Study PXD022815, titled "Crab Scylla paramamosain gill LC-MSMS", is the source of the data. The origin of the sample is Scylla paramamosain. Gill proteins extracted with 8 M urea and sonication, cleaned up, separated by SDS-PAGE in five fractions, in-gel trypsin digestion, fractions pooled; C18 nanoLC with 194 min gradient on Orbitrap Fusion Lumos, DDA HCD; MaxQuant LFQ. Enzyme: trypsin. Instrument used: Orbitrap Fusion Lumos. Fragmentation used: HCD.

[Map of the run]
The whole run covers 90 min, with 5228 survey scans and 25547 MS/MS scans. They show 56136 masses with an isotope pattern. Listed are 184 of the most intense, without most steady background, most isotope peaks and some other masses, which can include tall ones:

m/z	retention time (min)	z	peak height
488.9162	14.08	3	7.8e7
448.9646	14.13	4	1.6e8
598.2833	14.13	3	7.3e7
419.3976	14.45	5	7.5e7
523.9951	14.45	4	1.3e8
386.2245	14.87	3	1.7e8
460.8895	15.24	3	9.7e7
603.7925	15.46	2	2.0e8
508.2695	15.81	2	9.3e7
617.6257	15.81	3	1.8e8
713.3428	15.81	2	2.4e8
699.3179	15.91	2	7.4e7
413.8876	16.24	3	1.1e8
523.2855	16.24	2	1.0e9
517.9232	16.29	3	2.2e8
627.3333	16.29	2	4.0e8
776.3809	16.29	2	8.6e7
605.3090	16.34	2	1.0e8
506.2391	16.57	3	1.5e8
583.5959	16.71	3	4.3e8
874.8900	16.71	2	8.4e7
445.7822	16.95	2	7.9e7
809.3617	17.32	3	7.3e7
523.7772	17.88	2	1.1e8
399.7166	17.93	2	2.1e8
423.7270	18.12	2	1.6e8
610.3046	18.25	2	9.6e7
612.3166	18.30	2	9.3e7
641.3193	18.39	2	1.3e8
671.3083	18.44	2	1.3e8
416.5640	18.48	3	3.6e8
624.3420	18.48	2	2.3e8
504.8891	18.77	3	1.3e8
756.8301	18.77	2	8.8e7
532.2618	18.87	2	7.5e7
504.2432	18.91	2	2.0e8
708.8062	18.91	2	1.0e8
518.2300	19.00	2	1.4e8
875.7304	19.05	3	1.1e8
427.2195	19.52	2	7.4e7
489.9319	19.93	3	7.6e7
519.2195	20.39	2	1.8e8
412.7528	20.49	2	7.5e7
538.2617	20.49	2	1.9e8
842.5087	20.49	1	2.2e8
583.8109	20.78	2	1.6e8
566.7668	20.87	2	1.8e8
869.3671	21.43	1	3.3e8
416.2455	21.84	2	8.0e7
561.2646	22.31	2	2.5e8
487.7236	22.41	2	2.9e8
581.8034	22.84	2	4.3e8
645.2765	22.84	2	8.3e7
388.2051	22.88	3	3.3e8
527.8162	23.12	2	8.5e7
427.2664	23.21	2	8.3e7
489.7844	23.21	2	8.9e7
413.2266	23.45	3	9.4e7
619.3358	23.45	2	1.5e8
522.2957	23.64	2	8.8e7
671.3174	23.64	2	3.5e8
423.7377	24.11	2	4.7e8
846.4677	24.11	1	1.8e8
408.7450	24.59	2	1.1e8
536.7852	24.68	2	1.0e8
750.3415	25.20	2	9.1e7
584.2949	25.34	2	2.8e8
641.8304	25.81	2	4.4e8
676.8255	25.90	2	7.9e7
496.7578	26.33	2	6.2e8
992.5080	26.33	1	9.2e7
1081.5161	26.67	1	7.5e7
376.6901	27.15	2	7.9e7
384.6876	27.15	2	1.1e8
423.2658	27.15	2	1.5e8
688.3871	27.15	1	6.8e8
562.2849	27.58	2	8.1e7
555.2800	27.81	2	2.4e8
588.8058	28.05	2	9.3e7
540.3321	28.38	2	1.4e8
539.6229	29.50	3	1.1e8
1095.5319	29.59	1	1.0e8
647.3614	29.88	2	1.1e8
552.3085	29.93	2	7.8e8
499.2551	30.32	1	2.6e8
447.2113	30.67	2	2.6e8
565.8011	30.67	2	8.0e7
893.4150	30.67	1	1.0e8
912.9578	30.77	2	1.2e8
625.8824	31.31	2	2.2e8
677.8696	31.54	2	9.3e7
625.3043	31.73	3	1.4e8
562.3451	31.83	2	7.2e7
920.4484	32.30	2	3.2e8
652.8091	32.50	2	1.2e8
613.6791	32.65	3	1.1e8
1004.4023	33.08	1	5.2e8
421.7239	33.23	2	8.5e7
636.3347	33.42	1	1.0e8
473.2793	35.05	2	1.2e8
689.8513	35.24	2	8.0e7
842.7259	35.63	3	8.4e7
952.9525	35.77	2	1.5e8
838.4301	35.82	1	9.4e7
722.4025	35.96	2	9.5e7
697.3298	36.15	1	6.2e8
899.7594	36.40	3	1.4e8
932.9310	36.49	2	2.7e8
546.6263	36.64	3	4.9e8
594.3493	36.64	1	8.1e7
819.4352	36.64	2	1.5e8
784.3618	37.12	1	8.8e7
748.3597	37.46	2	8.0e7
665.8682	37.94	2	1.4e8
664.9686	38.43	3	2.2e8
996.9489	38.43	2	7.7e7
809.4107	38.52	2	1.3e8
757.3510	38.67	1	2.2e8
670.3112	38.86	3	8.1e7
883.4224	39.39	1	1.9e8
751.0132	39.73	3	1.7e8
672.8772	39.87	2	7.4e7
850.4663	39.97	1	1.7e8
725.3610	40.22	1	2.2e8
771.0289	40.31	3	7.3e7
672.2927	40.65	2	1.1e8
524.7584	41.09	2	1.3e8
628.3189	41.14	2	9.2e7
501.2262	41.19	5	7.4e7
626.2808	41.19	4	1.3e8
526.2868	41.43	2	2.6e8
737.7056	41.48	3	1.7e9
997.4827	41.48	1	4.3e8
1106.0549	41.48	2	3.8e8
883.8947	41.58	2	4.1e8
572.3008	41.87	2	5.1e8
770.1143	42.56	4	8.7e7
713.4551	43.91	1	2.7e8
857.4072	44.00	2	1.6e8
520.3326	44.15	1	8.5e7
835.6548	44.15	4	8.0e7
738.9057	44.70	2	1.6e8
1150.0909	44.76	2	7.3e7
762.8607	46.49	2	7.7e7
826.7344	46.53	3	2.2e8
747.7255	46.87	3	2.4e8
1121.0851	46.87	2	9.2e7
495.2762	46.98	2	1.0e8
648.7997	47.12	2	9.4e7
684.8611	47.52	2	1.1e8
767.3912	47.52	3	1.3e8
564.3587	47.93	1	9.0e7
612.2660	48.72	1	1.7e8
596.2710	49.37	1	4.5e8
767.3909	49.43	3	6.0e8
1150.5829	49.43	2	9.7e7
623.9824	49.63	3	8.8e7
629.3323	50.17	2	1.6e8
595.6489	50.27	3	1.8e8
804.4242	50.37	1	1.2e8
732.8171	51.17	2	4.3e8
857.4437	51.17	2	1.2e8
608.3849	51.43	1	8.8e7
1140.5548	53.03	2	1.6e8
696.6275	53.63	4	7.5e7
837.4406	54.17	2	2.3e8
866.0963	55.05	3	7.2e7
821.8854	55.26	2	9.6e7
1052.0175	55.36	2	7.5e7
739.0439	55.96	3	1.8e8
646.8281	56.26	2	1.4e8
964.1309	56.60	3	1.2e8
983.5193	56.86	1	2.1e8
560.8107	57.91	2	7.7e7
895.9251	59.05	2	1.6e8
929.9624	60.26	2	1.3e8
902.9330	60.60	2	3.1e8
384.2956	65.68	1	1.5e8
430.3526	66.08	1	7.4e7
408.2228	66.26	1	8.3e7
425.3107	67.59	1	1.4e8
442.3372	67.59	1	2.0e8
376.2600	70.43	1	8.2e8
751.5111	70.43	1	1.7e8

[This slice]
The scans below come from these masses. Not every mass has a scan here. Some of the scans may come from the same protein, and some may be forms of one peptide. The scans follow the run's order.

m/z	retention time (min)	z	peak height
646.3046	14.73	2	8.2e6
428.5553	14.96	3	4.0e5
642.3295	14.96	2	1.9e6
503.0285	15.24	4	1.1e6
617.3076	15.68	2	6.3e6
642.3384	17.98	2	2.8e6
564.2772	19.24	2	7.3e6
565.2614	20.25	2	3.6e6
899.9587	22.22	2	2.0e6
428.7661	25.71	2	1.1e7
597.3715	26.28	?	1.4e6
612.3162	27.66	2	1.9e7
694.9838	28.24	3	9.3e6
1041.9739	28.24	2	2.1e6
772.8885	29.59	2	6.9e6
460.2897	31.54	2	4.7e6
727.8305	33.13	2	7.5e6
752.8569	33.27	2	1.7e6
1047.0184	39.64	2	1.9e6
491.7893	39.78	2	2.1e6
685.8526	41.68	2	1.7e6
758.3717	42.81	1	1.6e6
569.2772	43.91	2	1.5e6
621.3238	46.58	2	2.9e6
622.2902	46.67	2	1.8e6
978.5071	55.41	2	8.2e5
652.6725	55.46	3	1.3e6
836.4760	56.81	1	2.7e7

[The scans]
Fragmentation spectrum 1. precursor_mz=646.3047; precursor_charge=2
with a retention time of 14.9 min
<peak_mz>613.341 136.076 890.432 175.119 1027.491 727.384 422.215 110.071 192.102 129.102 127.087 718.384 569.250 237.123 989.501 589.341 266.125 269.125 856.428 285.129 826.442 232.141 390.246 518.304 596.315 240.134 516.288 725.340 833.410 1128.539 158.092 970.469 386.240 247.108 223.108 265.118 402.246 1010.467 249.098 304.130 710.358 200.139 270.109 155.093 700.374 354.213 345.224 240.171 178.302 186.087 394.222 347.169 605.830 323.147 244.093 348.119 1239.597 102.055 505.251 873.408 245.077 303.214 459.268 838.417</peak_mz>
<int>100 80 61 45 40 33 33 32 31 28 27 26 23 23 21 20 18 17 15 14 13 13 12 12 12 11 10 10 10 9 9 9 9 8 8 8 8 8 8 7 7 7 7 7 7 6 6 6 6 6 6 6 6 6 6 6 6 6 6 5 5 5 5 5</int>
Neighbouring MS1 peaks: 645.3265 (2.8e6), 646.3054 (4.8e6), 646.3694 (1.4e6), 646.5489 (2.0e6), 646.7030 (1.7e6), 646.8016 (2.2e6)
Fragment matches: 175.119 y1, 232.141 y2, 345.224 y3, 459.268 y4, 516.288 y5, 613.341 y6, 727.384 y7, 856.428 y8, 970.469 y9, 1027.491 y10, 1128.539 y11, 265.118 b2, 158.092 y1-NH3, 596.315 y6-NH3, 710.358 y7-NH3, 838.417 y8-H2O, 1010.467 y10-NH3, 247.108 b2-H2O, 304.130 b3-H2O, 237.123 a2, 244.093 int NE, 269.125 int NPG, 102.055 immonium E, 136.076 immonium Y
Leading candidate: YTGNENPGNIGR
Reliability: 99%
Runners-up: none

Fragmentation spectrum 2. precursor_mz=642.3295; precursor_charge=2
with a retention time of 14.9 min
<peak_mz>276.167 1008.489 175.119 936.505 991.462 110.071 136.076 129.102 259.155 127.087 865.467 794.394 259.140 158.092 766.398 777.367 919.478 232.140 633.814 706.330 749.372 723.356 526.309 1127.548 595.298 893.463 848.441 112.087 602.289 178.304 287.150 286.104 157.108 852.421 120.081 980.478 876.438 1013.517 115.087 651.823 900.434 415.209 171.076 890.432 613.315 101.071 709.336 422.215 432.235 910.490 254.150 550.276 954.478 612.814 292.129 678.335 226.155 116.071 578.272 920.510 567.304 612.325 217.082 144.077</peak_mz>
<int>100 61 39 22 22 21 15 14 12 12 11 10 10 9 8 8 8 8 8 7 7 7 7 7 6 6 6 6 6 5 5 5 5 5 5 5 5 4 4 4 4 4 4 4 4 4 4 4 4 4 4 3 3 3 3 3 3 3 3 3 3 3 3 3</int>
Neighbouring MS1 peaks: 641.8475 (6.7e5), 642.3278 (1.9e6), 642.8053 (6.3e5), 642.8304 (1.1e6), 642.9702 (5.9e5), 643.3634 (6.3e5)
Fragment matches: 175.119 y1, 276.167 y2, 852.421 y7, 980.478 y8, 1127.548 y9, 432.235 b3, 595.298 b4, 723.356 b5, 794.394 b6, 893.463 b7, 1008.489 b8, 157.108 y1-H2O, 158.092 y1-NH3, 259.140 y2-NH3, 287.150 b2-NH3, 415.209 b3-NH3, 578.272 b4-NH3, 706.330 b5-NH3, 777.367 b6-NH3, 876.438 b7-NH3, 991.462 b8-NH3, 567.304 a4, 766.398 a6, 865.467 a7, 633.814 prec-NH3^2, 217.082 int DT, 292.129 int QY, 101.071 immonium Q, 112.087 immonium R-NH3, 120.081 immonium F, 136.076 immonium Y
Leading candidate: RFQYQAVDTR
Reliability: 99%
Runners-up: none

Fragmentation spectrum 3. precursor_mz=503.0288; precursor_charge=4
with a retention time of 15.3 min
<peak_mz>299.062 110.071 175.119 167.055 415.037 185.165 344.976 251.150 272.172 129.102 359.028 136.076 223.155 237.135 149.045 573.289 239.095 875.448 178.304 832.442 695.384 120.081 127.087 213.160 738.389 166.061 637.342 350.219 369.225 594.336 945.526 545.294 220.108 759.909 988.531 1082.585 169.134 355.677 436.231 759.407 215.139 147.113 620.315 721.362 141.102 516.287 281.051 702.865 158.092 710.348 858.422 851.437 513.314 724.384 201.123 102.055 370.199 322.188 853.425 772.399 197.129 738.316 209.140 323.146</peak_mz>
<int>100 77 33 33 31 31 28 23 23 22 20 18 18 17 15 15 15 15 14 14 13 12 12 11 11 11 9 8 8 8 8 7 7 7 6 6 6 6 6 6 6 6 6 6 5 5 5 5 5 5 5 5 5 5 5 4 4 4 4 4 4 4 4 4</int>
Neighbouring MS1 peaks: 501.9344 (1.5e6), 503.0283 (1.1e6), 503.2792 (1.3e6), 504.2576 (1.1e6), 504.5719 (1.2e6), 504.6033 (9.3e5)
Fragment matches: none
Leading candidate: no confident match

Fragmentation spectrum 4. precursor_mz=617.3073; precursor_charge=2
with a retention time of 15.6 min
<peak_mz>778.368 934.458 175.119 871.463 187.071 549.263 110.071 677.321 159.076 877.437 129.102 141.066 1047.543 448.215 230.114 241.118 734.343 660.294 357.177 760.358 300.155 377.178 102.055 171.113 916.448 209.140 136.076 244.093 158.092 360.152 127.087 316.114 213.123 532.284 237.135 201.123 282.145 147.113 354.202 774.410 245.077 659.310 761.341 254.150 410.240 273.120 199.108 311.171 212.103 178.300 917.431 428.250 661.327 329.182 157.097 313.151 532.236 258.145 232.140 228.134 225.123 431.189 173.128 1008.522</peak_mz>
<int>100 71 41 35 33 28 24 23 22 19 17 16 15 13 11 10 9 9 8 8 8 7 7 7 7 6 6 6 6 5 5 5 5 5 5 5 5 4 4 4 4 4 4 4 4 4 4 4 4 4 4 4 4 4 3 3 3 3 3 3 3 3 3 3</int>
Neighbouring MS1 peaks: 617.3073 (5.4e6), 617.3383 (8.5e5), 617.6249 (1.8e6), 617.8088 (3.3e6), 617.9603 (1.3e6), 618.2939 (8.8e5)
Fragment matches: 175.119 y1, 377.178 y3, 448.215 y4, 549.263 y5, 677.321 y6, 778.368 y7, 877.437 y8, 934.458 y9, 1047.543 y10, 187.071 b2, 300.155 b3, 357.177 b4, 158.092 y1-NH3, 273.120 y2-NH3, 360.152 y3-NH3, 431.189 y4-NH3, 532.236 y5-NH3, 659.310 y6-H2O, 660.294 y6-NH3, 760.358 y7-H2O, 761.341 y7-NH3, 916.448 y9-H2O, 917.431 y9-NH3, 282.145 b3-H2O, 159.076 a2, 329.182 a4, 129.102 int GV-CO, 157.097 int GV, 171.113 int LG, 173.128 int VT-CO, 201.123 int VT, 212.103 int TQ-H2O, 230.114 int TQ, 258.145 int GVT, 102.055 immonium E
Leading candidate: GELGVTQTASDR
Reliability: 99%
Runners-up: none
Likely co-fragmented peptide: ADEAVENNHPLEVNSGR, 3+, precursor 617.62. Ions: 232.140 y2, 316.114 b3, 532.284 y5, 661.327 y6, 774.410 y7, 871.463 y8, 1008.522 y9

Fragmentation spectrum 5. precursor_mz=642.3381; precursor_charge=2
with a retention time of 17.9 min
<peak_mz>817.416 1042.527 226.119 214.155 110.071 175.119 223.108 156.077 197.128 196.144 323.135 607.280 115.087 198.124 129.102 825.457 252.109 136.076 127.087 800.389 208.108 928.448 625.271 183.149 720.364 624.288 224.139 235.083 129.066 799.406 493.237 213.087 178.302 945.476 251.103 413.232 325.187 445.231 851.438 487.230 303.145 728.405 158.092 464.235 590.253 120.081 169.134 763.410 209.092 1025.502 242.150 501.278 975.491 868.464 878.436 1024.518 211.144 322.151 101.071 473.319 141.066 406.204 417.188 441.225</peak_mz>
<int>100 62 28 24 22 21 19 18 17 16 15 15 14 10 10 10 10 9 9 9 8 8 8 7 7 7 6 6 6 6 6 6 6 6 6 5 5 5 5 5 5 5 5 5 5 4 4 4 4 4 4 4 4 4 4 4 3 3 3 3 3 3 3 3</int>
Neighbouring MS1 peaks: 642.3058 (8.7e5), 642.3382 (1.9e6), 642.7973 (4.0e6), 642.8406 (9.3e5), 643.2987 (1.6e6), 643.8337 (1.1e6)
Fragment matches: 175.119 y1, 406.204 y4, 493.237 y5, 607.280 y6, 720.364 y7, 817.416 y8, 945.476 y9, 1042.527 y10, 242.150 b2, 158.092 y1-NH3, 590.253 y6-NH3, 799.406 y8-H2O, 800.389 y8-NH3, 928.448 y9-NH3, 464.235 y9-H2O^2, 1024.518 y10-H2O, 1025.502 y10-NH3, 224.139 b2-H2O, 101.071 a1, 214.155 a2, 183.149 int LP-CO, 198.124 int PQ-CO, 211.144 int LP, 226.119 int PQ, 325.187 int PIN
Leading candidate: QLPQPINSSGSR
Reliability: 99%
Runners-up: none

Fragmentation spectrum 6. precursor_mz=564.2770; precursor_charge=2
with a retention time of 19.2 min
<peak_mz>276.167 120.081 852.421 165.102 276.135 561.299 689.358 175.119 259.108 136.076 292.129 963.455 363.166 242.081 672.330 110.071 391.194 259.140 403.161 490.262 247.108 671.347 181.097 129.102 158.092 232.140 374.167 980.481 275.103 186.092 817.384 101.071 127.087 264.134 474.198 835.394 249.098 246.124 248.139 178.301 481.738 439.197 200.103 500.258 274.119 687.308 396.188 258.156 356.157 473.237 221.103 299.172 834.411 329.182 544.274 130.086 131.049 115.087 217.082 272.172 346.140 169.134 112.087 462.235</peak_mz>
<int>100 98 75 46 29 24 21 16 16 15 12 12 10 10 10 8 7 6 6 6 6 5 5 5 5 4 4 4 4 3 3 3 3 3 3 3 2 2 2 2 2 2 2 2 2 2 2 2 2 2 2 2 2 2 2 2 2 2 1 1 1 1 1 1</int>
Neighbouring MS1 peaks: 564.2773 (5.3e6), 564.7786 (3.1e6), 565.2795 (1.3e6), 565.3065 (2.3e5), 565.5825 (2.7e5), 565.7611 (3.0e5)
Compared with scan 2, the neutral mass is about 156.11 Da lighter. Shared peaks include scan 2's y1, y2, y7 and y8. Moved by the same mass: that scan's b3 to 276.135 (b2 here), b4 to 439.197 (b3 here).
Fragment matches: 175.119 y1, 276.167 y2, 391.194 y3, 490.262 y4, 561.299 y5, 689.358 y6, 852.421 y7, 980.481 y8, 276.135 b2, 439.197 b3, 158.092 y1-NH3, 258.156 y2-H2O, 259.140 y2-NH3, 374.167 y3-NH3, 473.237 y4-NH3, 544.274 y5-NH3, 671.347 y6-H2O, 672.330 y6-NH3, 834.411 y7-H2O, 835.394 y7-NH3, 963.455 y8-NH3, 481.738 y8-H2O^2, 259.108 b2-NH3, 248.139 a2, 200.103 int QA, 217.082 int DT, 264.134 int QY-CO, 292.129 int QY, 299.172 int QAV, 363.166 int YQA, 462.235 int YQAV, 101.071 immonium Q, 112.087 immonium R-NH3, 120.081 immonium F, 136.076 immonium Y
Leading candidate: FQYQAVDTR
Reliability: 99%
Runners-up: none

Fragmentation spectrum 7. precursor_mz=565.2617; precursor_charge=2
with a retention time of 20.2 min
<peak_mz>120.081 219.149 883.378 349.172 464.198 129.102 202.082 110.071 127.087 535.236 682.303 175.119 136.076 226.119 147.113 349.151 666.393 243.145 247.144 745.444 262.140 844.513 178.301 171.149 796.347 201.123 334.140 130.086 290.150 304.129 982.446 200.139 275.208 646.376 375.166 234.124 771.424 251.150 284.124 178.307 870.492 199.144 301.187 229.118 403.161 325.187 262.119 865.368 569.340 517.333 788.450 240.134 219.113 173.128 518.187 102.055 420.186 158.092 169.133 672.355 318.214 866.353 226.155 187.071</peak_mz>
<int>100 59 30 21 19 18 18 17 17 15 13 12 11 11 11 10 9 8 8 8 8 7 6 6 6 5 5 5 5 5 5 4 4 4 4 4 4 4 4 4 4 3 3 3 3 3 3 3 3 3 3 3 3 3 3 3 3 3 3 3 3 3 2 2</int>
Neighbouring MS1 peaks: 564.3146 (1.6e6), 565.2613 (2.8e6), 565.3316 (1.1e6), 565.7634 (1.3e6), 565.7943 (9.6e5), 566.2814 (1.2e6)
Fragment matches: 147.113 y1, 262.140 y2, 349.172 y3, 464.198 y4, 535.236 y5, 682.303 y6, 796.347 y7, 883.378 y8, 982.446 y9, 247.144 b2, 129.102 y1-H2O, 130.086 y1-NH3, 865.368 y8-H2O, 866.353 y8-NH3, 219.149 a2, 187.071 int AD, 202.082 int SN, 219.113 int FA, 234.124 int NF-CO, 262.119 int NF, 334.140 int FAD, 349.151 int SNF, 420.186 int SNFA, 120.081 immonium F
Leading candidate: FVSNFADSDK
Reliability: 99%
Runners-up: none

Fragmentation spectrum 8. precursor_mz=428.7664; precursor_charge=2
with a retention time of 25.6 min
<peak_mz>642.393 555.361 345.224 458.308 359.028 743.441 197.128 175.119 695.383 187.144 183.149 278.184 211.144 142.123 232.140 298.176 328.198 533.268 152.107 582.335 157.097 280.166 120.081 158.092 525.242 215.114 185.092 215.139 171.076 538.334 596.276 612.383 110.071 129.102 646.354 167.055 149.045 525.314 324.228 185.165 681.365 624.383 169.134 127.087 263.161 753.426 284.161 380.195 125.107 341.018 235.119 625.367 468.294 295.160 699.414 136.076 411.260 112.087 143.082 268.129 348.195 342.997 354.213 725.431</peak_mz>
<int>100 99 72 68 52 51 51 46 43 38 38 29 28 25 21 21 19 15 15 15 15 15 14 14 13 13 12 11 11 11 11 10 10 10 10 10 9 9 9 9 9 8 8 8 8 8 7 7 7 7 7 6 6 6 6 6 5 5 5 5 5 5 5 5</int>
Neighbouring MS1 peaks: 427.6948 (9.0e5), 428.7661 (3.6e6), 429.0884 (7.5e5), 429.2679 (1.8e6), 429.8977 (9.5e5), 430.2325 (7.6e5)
Fragment matches: 175.119 y1, 232.140 y2, 345.224 y3, 458.308 y4, 555.361 y5, 278.184 y5^2, 642.393 y6, 743.441 y7, 215.139 b2, 158.092 y1-NH3, 215.114 y2-NH3, 328.198 y3-NH3, 538.334 y5-NH3, 624.383 y6-H2O, 625.367 y6-NH3, 725.431 y7-H2O, 197.128 b2-H2O, 284.161 b3-H2O, 187.144 a2, 157.097 int SP-CO, 183.149 int PL-CO, 185.092 int SP, 211.144 int PL, 280.166 int SPL-H2O, 298.176 int SPL, 324.228 int PLL, 411.260 int SPLL, 112.087 immonium R-NH3
Leading candidate: LTSPLLGR
Reliability: 99%
Runners-up: none

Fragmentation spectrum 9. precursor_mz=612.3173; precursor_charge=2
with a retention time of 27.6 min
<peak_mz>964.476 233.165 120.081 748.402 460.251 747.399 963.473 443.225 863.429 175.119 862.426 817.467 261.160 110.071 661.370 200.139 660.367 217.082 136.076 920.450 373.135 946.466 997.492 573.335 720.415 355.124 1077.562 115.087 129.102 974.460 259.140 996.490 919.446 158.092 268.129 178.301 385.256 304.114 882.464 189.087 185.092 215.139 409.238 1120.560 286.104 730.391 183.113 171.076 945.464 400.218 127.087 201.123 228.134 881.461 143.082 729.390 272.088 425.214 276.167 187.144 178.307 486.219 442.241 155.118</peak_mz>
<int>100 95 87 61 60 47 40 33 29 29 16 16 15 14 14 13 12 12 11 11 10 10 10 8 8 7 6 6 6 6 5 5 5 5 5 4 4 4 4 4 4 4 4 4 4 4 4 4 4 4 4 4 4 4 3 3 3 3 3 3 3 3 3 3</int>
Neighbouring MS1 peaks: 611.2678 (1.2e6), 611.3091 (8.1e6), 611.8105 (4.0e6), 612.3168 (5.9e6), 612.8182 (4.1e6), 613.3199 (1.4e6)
Fragment matches: 175.119 y1, 276.167 y2, 460.251 y4, 573.335 y5, 660.367 y6, 747.399 y7, 862.426 y8, 963.473 y9, 261.160 b2, 158.092 y1-NH3, 259.140 y2-NH3, 442.241 y4-H2O, 443.225 y4-NH3, 729.390 y7-H2O, 945.464 y9-H2O, 233.165 a2, 171.076 int ST-H2O, 183.113 int SI-H2O, 185.092 int PS, 187.144 int IT-CO, 189.087 int ST, 201.123 int SI, 215.139 int IT, 217.082 int TD, 286.104 int TDS-H2O, 304.114 int TDS, 120.081 immonium F
Leading candidate: FITDSSIPSTR
Reliability: 99%
Runners-up: none

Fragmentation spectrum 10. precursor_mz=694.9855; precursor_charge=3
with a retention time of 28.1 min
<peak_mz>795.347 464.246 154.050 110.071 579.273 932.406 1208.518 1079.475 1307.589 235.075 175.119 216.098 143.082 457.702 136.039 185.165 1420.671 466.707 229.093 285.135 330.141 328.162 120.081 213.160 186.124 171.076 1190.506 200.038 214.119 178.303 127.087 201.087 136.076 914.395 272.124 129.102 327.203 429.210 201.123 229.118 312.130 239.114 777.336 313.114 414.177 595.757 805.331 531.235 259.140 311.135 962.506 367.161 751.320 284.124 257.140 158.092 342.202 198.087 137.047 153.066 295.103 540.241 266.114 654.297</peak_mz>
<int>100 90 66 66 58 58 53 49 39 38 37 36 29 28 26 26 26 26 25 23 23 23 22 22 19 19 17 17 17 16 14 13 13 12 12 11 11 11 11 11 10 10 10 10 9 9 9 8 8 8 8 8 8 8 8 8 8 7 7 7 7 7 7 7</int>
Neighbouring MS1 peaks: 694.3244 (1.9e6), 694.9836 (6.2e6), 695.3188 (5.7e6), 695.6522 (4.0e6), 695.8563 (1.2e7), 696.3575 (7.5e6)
Fragment matches: 175.119 y1, 464.246 y4, 579.273 y5, 795.347 y7, 932.406 y8, 466.707 y8^2, 1079.475 y9, 540.241 y9^2, 1208.518 y10, 1307.589 y11, 654.297 y11^2, 1420.671 y12, 235.075 b2, 158.092 y1-NH3, 259.140 y2-NH3, 777.336 y7-H2O, 914.395 y8-H2O, 457.702 y8-H2O^2, 531.235 y9-H2O^2, 1190.506 y10-H2O, 595.757 y10-H2O^2, 171.076 b2-CH4SO, 272.124 b3-CH4SO, 185.165 int VL-CO, 186.124 int NV-CO, 198.087 int TN-H2O, 201.123 int VE-CO, 213.160 int VL, 214.119 int NV, 216.098 int TN, 229.093 int NN, 229.118 int VE, 239.114 int HT, 257.140 int FH-CO, 285.135 int FH, 312.130 int TNN-H2O, 327.203 int NVL, 328.162 int NNV, 330.141 int TNN, 342.202 int LVE, 414.177 int EFH, 429.210 int TNNV, 110.071 immonium H, 120.081 immonium F
Leading candidate: SM(ox)TNNVLVEFHTDDSTTR
Reliability: 99%
Runners-up: none

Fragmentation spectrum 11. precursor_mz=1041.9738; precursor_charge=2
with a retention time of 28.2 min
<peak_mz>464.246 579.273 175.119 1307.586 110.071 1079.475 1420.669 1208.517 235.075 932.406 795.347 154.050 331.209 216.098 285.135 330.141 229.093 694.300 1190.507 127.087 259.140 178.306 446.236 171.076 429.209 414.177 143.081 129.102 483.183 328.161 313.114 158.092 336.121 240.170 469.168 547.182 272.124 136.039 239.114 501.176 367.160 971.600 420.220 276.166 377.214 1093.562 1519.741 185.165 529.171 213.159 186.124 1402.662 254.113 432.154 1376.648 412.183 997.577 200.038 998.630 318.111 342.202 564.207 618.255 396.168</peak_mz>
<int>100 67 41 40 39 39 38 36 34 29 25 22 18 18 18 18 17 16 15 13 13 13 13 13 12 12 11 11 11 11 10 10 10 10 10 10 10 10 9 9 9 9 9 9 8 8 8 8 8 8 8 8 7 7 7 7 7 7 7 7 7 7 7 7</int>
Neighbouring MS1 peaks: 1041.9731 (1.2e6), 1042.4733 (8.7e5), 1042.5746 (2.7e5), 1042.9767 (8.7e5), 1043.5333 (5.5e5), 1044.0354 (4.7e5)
The same neutral mass as scan 10, at another charge and at about the same time. Shared peaks include that scan's y4, y5, y7, y8, y9, y10, y11 and y12.
Fragment matches: 175.119 y1, 276.166 y2, 377.214 y3, 464.246 y4, 579.273 y5, 694.300 y6, 795.347 y7, 932.406 y8, 1079.475 y9, 1208.517 y10, 1307.586 y11, 1420.669 y12, 1519.741 y13, 235.075 b2, 336.121 b3, 564.207 b5, 158.092 y1-NH3, 259.140 y2-NH3, 446.236 y4-H2O, 1190.507 y10-H2O, 1402.662 y12-H2O, 171.076 b2-CH4SO, 272.124 b3-CH4SO, 318.111 b3-H2O, 432.154 b4-H2O, 547.182 b5-NH3, 185.165 int VL-CO, 213.159 int VL, 216.098 int TN, 229.093 int NN, 239.114 int HT, 285.135 int FH, 328.161 int NNV, 330.141 int TNN, 342.202 int LVE, 396.168 int EFH-H2O, 414.177 int EFH, 429.209 int TNNV, 469.168 int HTDD, 110.071 immonium H
Leading candidate: SM(ox)TNNVLVEFHTDDSTTR
Reliability: 99%
Runners-up: none

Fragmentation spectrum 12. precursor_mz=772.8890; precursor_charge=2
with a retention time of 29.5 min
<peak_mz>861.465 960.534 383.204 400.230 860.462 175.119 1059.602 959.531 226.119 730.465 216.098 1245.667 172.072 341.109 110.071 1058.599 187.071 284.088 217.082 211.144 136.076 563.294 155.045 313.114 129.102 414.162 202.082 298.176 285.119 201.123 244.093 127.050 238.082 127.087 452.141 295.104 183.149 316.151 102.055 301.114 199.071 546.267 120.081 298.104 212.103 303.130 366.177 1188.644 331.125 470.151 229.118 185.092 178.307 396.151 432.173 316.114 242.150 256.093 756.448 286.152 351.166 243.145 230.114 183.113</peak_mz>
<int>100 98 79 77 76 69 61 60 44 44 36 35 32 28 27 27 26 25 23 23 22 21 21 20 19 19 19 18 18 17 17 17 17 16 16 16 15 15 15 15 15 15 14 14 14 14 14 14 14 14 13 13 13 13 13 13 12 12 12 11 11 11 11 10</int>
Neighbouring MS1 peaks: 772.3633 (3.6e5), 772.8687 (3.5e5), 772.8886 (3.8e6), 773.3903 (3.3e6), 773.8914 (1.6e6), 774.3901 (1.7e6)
Fragment matches: 175.119 y1, 400.230 y3, 563.294 y4, 860.462 y7, 959.531 y8, 1058.599 y9, 172.072 b2, 301.114 b3, 286.152 y2-NH3, 383.204 y3-NH3, 546.267 y4-NH3, 155.045 b2-NH3, 284.088 b3-NH3, 341.109 b4-NH3, 470.151 b5-NH3, 298.104 int EGE-H2O, 298.176 int SPL, 316.114 int EGE, 102.055 immonium E, 136.076 immonium Y
Leading candidate: GNEGEVVSPLYPQR
Reliability: 99%
Runners-up: none

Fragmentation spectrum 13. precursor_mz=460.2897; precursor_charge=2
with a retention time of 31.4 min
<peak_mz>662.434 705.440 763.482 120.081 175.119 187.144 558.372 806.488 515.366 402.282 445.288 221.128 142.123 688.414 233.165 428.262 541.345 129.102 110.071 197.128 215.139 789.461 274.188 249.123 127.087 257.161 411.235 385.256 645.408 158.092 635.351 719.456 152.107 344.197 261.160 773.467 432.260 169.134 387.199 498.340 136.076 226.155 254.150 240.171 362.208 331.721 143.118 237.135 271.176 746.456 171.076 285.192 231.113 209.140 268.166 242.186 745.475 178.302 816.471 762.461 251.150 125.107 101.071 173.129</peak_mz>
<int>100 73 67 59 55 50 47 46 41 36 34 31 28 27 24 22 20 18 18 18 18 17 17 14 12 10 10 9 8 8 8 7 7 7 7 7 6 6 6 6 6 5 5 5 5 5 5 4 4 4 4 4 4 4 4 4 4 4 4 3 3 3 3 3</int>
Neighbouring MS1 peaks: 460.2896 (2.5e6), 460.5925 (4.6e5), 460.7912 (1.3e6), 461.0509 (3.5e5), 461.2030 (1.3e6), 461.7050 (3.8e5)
Fragment matches: 175.119 y1, 274.188 y2, 445.288 y3, 558.372 y4, 705.440 y5, 806.488 y6, 215.139 b2, 362.208 b3, 158.092 y1-NH3, 257.161 y2-NH3, 428.262 y3-NH3, 541.345 y4-NH3, 271.176 y4-NH3^2, 688.414 y5-NH3, 789.461 y6-NH3, 197.128 b2-H2O, 344.197 b3-H2O, 187.144 a2, 221.128 int TF-CO, 231.113 int TF-H2O, 233.165 int FI-CO, 249.123 int TF, 261.160 int FI, 285.192 int IK(carb), 432.260 int FIK(carb), 120.081 immonium F
Leading candidate: ITFIK(carb)VR
Reliability: 90%
Runners-up: none

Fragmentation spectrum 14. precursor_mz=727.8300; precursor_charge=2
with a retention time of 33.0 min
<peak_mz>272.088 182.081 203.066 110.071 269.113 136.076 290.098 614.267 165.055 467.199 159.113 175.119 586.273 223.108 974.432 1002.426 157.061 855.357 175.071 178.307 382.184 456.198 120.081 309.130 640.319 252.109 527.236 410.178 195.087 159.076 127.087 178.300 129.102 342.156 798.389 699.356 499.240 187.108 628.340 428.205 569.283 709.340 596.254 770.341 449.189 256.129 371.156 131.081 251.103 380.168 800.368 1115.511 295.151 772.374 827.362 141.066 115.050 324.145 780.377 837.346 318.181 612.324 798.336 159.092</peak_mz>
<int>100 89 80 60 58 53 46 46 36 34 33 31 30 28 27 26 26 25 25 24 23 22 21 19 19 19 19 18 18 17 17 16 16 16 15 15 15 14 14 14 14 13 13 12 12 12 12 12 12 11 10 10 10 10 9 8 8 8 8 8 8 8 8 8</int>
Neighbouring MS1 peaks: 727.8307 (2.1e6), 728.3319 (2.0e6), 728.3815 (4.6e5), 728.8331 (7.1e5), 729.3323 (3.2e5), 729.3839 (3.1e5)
Fragment matches: 182.081 y1, 269.113 y2, 203.066 b2, 290.098 b3, 798.336 b9, 855.357 b10, 1002.426 b11, 1115.511 b12, 251.103 y2-H2O, 272.088 b3-H2O, 371.156 b4-H2O, 837.346 b10-H2O, 175.071 a2, 770.341 a9, 827.362 a10, 974.432 a11, 115.050 int GG, 131.081 int SA-CO, 141.066 int SA-H2O, 159.076 int SA, 159.113 int SV-CO, 187.108 int SV, 195.087 int GH, 252.109 int GGH, 309.130 int GGHG, 318.181 int GFL, 342.156 int HGF, 110.071 immonium H, 120.081 immonium F, 136.076 immonium Y
Leading candidate: SDSVSAGGHGFLASY
Reliability: 99%
Runners-up: none

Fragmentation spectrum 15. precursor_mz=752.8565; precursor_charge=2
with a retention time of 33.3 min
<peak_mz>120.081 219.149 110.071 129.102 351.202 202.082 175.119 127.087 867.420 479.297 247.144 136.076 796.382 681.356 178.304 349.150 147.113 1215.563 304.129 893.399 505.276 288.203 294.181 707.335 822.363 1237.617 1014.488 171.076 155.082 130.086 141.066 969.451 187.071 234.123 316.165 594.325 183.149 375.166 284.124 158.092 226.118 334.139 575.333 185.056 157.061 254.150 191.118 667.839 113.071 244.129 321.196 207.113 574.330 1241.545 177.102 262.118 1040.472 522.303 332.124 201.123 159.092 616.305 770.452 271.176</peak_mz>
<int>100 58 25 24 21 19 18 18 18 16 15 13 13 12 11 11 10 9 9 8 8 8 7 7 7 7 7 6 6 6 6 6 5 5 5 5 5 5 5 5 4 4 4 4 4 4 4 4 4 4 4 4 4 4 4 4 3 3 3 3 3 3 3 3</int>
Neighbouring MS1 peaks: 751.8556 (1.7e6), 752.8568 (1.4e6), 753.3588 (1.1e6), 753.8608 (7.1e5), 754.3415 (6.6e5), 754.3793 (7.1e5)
Fragment matches: none
Leading candidate: unknown

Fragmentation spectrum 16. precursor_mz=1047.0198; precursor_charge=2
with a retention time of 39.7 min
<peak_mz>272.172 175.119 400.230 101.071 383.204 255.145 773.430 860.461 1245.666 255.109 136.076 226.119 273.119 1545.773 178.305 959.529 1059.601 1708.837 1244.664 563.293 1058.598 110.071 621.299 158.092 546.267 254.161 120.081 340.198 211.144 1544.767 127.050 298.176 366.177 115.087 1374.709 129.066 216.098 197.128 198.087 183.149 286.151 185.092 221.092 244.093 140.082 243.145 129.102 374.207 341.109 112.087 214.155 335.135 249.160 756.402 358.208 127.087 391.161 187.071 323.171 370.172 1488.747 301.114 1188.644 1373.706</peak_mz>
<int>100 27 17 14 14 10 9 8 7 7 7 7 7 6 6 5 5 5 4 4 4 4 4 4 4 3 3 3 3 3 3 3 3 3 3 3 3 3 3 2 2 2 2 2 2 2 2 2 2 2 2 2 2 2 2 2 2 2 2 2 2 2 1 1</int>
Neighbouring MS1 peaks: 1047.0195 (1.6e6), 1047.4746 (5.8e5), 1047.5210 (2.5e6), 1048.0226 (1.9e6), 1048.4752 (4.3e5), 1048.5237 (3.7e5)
Compared with scan 12, the neutral mass is about 548.26 Da heavier. Shared peaks include scan 12's y1, y3, y4, y7, y8 and y9.
Fragment matches: 175.119 y1, 400.230 y3, 563.293 y4, 773.430 y6, 860.461 y7, 959.529 y8, 1058.598 y9, 1244.664 y11, 1373.706 y12, 1544.767 y14, 273.119 b3, 158.092 y1-NH3, 286.151 y2-NH3, 383.204 y3-NH3, 546.267 y4-NH3, 756.402 y6-NH3, 127.050 b2-H2O, 255.109 b3-H2O, 298.176 int SPL, 301.114 int GNE, 335.135 int YGN, 374.207 int PLY, 101.071 immonium Q, 112.087 immonium R-NH3, 136.076 immonium Y, 1059.601 y9 isotope
Leading candidate: GSQIYGNEGEVVSPLYPQR
Reliability: 95%
Runners-up: none

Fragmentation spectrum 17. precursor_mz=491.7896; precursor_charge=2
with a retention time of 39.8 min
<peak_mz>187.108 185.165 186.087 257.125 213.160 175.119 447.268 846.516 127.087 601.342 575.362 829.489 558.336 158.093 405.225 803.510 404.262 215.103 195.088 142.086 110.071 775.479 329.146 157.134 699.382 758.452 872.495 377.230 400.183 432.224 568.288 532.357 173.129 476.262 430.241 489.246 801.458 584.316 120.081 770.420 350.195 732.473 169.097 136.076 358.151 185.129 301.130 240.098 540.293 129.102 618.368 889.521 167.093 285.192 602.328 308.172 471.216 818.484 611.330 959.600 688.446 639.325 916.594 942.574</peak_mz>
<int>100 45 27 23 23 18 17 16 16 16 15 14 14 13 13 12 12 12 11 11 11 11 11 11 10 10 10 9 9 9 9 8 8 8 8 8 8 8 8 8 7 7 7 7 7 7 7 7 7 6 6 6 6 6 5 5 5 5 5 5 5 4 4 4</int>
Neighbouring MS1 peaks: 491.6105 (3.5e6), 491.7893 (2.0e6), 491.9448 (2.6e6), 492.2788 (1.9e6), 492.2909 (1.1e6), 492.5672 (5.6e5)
Fragment matches: 432.224 y3, 489.246 y4, 602.328 y5, 699.382 y6, 350.195 y6^2, 770.420 y7, 213.160 b2, 185.165 a2, 110.071 immonium H, 136.076 immonium Y
Leading candidate: IVAPLGHYL
Reliability: 85%
Runners-up: none

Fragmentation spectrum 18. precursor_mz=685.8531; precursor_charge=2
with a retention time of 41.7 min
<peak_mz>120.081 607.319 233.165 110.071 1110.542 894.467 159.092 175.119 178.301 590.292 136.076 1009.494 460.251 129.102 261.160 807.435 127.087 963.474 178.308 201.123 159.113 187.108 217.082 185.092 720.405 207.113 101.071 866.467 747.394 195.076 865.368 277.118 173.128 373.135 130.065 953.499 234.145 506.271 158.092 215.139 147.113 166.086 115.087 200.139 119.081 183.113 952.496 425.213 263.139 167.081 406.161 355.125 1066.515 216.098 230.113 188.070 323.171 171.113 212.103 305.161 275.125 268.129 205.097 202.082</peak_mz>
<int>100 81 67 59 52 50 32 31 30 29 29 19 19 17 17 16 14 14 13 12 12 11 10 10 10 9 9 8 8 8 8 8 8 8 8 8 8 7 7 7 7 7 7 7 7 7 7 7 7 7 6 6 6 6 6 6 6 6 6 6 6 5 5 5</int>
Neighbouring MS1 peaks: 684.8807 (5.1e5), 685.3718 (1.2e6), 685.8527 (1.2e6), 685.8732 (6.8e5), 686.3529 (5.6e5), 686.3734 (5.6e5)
Relative to scan 9, this peptide measures about 147.07 Da heavier. The peaks in common include scan 9's b2. Shifted by that mass: scan 9's y4 to 607.319 (y5 here), y5 to 720.405 (y6 here), y6 to 807.435 (y7 here), y7 to 894.467 (y8 here), y8 to 1009.494 (y9 here).
Fragment matches: 166.086 y1, 607.319 y5, 720.405 y6, 807.435 y7, 894.467 y8, 1009.494 y9, 1110.542 y10, 261.160 b2, 305.161 y2-NH3, 590.292 y5-NH3, 233.165 a2, 167.081 int PS-H2O, 173.128 int SI-CO, 183.113 int SI-H2O, 185.092 int PS, 201.123 int SI, 215.139 int IT, 217.082 int TD, 120.081 immonium F
Leading candidate: FITDSSIPSTRF
Reliability: 99%
Runners-up: none

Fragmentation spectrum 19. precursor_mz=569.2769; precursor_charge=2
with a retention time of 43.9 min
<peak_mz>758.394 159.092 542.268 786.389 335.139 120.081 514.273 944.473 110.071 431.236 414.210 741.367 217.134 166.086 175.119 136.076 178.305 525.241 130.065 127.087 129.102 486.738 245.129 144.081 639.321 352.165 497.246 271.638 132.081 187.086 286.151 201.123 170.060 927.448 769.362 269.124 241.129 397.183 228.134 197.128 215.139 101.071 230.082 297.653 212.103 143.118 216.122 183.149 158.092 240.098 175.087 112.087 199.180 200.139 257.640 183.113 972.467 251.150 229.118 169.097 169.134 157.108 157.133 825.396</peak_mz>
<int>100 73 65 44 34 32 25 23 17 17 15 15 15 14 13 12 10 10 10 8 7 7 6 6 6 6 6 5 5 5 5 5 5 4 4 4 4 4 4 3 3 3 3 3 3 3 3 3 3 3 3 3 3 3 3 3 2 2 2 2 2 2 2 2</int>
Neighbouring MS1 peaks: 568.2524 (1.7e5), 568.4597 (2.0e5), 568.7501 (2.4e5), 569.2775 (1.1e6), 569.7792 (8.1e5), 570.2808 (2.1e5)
Fragment matches: 166.086 y1, 352.165 y2, 286.151 b2, 414.210 b3, 542.268 b4, 271.638 b4^2, 639.321 b5, 786.389 b6, 972.467 b7, 486.738 b7^2, 269.124 b2-NH3, 397.183 b3-NH3, 525.241 b4-NH3, 769.362 b6-NH3, 514.273 a4, 758.394 a6, 944.473 a7, 217.134 int PF-CO, 245.129 int PF, 101.071 immonium Q, 112.087 immonium R-NH3, 120.081 immonium F, 159.092 immonium W
Leading candidate: REQQPFWF
Reliability: 99%
Runners-up: none

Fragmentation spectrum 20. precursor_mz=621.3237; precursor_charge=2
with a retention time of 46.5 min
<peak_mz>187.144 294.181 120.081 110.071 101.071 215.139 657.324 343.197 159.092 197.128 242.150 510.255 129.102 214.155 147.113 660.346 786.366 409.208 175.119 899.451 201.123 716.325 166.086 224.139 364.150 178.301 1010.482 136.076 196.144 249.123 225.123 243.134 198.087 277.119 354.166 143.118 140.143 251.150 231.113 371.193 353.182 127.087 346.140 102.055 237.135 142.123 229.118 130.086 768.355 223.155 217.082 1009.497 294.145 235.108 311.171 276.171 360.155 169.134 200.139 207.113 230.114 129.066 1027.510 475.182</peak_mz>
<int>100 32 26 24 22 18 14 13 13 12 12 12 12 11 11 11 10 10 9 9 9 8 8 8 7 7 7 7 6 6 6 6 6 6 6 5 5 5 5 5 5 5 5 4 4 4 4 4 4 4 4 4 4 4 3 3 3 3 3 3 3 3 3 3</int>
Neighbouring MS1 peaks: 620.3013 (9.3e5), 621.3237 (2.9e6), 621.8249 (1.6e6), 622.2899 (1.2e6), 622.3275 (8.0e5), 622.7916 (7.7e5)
Fragment matches: 147.113 y1, 294.181 y2, 409.208 y3, 510.255 y4, 657.324 y5, 786.366 y6, 899.451 y7, 1027.510 y8, 215.139 b2, 343.197 b3, 129.102 y1-H2O, 130.086 y1-NH3, 276.171 y2-H2O, 768.355 y6-H2O, 1009.497 y8-H2O, 1010.482 y8-NH3, 197.128 b2-H2O, 187.144 a2, 214.155 int IQ-CO, 217.082 int TD, 225.123 int LE-H2O, 231.113 int FT-H2O, 242.150 int IQ, 243.134 int LE, 249.123 int FT, 277.119 int EF, 346.140 int FTD-H2O, 353.182 int QLE-H2O, 364.150 int FTD, 371.193 int QLE, 101.071 immonium Q, 102.055 immonium E, 120.081 immonium F
Leading candidate: TIQLEFTDFK
Reliability: 99%
Runners-up: none

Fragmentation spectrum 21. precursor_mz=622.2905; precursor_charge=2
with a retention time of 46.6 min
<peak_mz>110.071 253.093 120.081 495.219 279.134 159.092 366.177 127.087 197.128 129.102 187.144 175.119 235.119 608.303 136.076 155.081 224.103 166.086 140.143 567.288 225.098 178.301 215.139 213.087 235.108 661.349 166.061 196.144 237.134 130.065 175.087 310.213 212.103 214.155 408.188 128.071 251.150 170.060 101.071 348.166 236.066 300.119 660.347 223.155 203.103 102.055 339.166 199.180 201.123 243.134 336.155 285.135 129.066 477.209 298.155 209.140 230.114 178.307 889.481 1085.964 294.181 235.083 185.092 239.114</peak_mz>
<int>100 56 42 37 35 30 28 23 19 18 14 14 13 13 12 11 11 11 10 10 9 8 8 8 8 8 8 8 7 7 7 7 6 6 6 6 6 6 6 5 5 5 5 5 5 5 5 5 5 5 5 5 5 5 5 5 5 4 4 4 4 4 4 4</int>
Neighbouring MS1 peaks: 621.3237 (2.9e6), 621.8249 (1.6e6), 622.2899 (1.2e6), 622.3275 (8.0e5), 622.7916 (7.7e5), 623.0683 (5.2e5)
Fragment matches: 279.134 y2, 336.155 y3, 253.093 b2, 366.177 b3, 495.219 b4, 608.303 b5, 235.083 b2-H2O, 348.166 b3-H2O, 477.209 b4-H2O, 225.098 a2, 127.087 int GP-CO, 155.081 int GP, 215.139 int IE-CO, 223.155 int HI-CO, 243.134 int IE, 251.150 int HI, 102.055 immonium E, 110.071 immonium H, 136.076 immonium Y, 159.092 immonium W
Leading candidate: DHIEIWNGPY
Reliability: 99%
Runners-up: none

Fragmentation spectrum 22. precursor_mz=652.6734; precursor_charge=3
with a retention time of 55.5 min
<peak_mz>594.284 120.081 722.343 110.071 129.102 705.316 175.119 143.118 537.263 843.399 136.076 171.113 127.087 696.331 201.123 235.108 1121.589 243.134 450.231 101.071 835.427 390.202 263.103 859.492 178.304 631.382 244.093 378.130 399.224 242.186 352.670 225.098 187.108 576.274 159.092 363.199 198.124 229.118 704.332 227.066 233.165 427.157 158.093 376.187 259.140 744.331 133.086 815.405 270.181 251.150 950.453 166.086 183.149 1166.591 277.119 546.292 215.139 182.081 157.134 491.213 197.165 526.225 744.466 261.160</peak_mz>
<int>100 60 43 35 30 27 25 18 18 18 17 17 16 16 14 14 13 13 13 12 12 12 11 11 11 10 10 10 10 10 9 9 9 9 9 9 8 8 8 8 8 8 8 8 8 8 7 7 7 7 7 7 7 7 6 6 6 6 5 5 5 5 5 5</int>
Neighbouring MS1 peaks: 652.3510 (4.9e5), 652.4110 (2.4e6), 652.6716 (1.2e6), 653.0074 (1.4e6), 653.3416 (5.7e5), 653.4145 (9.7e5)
Fragment matches: 175.119 y1, 363.199 y3, 450.231 y4, 537.263 y5, 594.284 y6, 722.343 y7, 835.427 y8, 950.453 y9, 242.186 b2, 631.382 b5, 744.466 b6, 859.492 b7, 1121.589 b9, 158.093 y1-NH3, 259.140 y2-NH3, 576.274 y6-H2O, 704.332 y7-H2O, 705.316 y7-NH3, 352.670 y7-H2O^2, 201.123 int LD-CO, 215.139 int LE-CO, 229.118 int LD, 233.165 int FL-CO, 235.108 int DF-CO, 243.134 int LE, 261.160 int FL, 263.103 int DF, 277.119 int EF, 376.187 int FLD, 378.130 int DFD, 390.202 int LEF, 491.213 int LDFD, 101.071 immonium Q, 120.081 immonium F
Leading candidate: IKLEFLDFDLQGSSSTR
Reliability: 99%
Runners-up: none

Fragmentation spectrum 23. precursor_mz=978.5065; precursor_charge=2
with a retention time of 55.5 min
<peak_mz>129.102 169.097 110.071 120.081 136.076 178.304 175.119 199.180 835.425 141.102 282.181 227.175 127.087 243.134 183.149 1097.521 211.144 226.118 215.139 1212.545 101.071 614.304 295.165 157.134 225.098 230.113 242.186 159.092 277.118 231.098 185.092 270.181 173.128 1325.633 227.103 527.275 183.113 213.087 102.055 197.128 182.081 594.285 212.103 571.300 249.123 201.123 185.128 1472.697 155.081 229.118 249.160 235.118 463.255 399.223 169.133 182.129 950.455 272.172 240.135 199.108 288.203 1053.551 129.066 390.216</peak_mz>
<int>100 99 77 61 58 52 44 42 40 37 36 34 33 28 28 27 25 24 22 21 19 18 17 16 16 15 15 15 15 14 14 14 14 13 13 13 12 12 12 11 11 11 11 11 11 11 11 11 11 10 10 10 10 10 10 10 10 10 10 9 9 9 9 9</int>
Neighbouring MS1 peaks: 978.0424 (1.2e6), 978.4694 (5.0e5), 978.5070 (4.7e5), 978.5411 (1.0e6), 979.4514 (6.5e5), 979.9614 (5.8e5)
Same neutral mass as scan 22, at another charge and at about the same time. Shared peaks include that scan's b2, y1, y6, y8 and y9.
Fragment matches: 175.119 y1, 594.285 y6, 835.425 y8, 950.455 y9, 1097.521 y10, 1212.545 y11, 1325.633 y12, 1472.697 y13, 242.186 b2, 101.071 immonium Q, 102.055 immonium E, 120.081 immonium F
Leading candidate: IKLEFLDFDLQGSSSTR
Reliability: 95%
Runners-up: none

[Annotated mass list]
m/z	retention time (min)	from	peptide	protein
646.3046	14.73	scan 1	YTGNENPGNIGR	Cubilin (A0AAW0URK2)
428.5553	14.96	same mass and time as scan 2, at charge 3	RFQYQAVDTR	Cubilin (A0AAW0URK2)
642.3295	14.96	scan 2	RFQYQAVDTR	Cubilin (A0AAW0URK2)
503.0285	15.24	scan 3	unknown	-
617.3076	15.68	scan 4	GELGVTQTASDR	Cubilin (A0AAW0URK2)
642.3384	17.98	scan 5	QLPQPINSSGSR	Cubilin (A0AAW0URK2)
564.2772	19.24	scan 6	FQYQAVDTR	Cubilin (A0AAW0URK2)
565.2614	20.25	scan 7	FVSNFADSDK	Cubilin (A0AAW0URK2)
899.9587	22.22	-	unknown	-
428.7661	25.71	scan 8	LTSPLLGR	Cubilin (A0AAW0URK2)
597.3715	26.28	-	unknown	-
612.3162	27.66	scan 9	FITDSSIPSTR	Cubilin (A0AAW0URK2)
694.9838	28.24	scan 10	SM(ox)TNNVLVEFHTDDSTTR	Cubilin (A0AAW0URK2)
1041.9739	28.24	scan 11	SM(ox)TNNVLVEFHTDDSTTR	Cubilin (A0AAW0URK2)
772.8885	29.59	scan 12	GNEGEVVSPLYPQR	Cubilin (A0AAW0URK2)
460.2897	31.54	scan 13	ITFIK(carb)VR	Cubilin (A0AAW0URK2)
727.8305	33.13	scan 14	SDSVSAGGHGFLASY	Cubilin (A0AAW0URK2)
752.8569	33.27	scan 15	unknown	-
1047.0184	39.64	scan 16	GSQIYGNEGEVVSPLYPQR	Cubilin (A0AAW0URK2)
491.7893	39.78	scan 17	IVAPLGHYL	Cubilin (A0AAW0URK2)
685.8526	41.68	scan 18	FITDSSIPSTRF	Cubilin (A0AAW0URK2)
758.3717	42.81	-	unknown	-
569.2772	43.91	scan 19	REQQPFWF	Cubilin (A0AAW0URK2)
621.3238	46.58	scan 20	TIQLEFTDFK	Cubilin (A0AAW0URK2)
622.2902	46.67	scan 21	DHIEIWNGPY	Cubilin (A0AAW0URK2)
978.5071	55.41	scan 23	IKLEFLDFDLQGSSSTR	Cubilin (A0AAW0URK2)
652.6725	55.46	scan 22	IKLEFLDFDLQGSSSTR	Cubilin (A0AAW0URK2)
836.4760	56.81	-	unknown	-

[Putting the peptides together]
- Scans 1, 2, 4, 5, 6, 7, 8, 9, 10, 11, 12, 13, 14, 16, 17, 18, 19, 20, 21, 22 and 23: 19 peptides of Cubilin (O3P69_001286, A0AAW0URK2). These scans cover residues 2591-2605, 2610-2628, 2719-2740, 2822-2829, 2840-2851, 2896-2905, 2956-2965, 3129-3137, 3256-3272, 3279-3288, 3431-3437, 3518-3555 and 3654-3665 of its 4429 residues.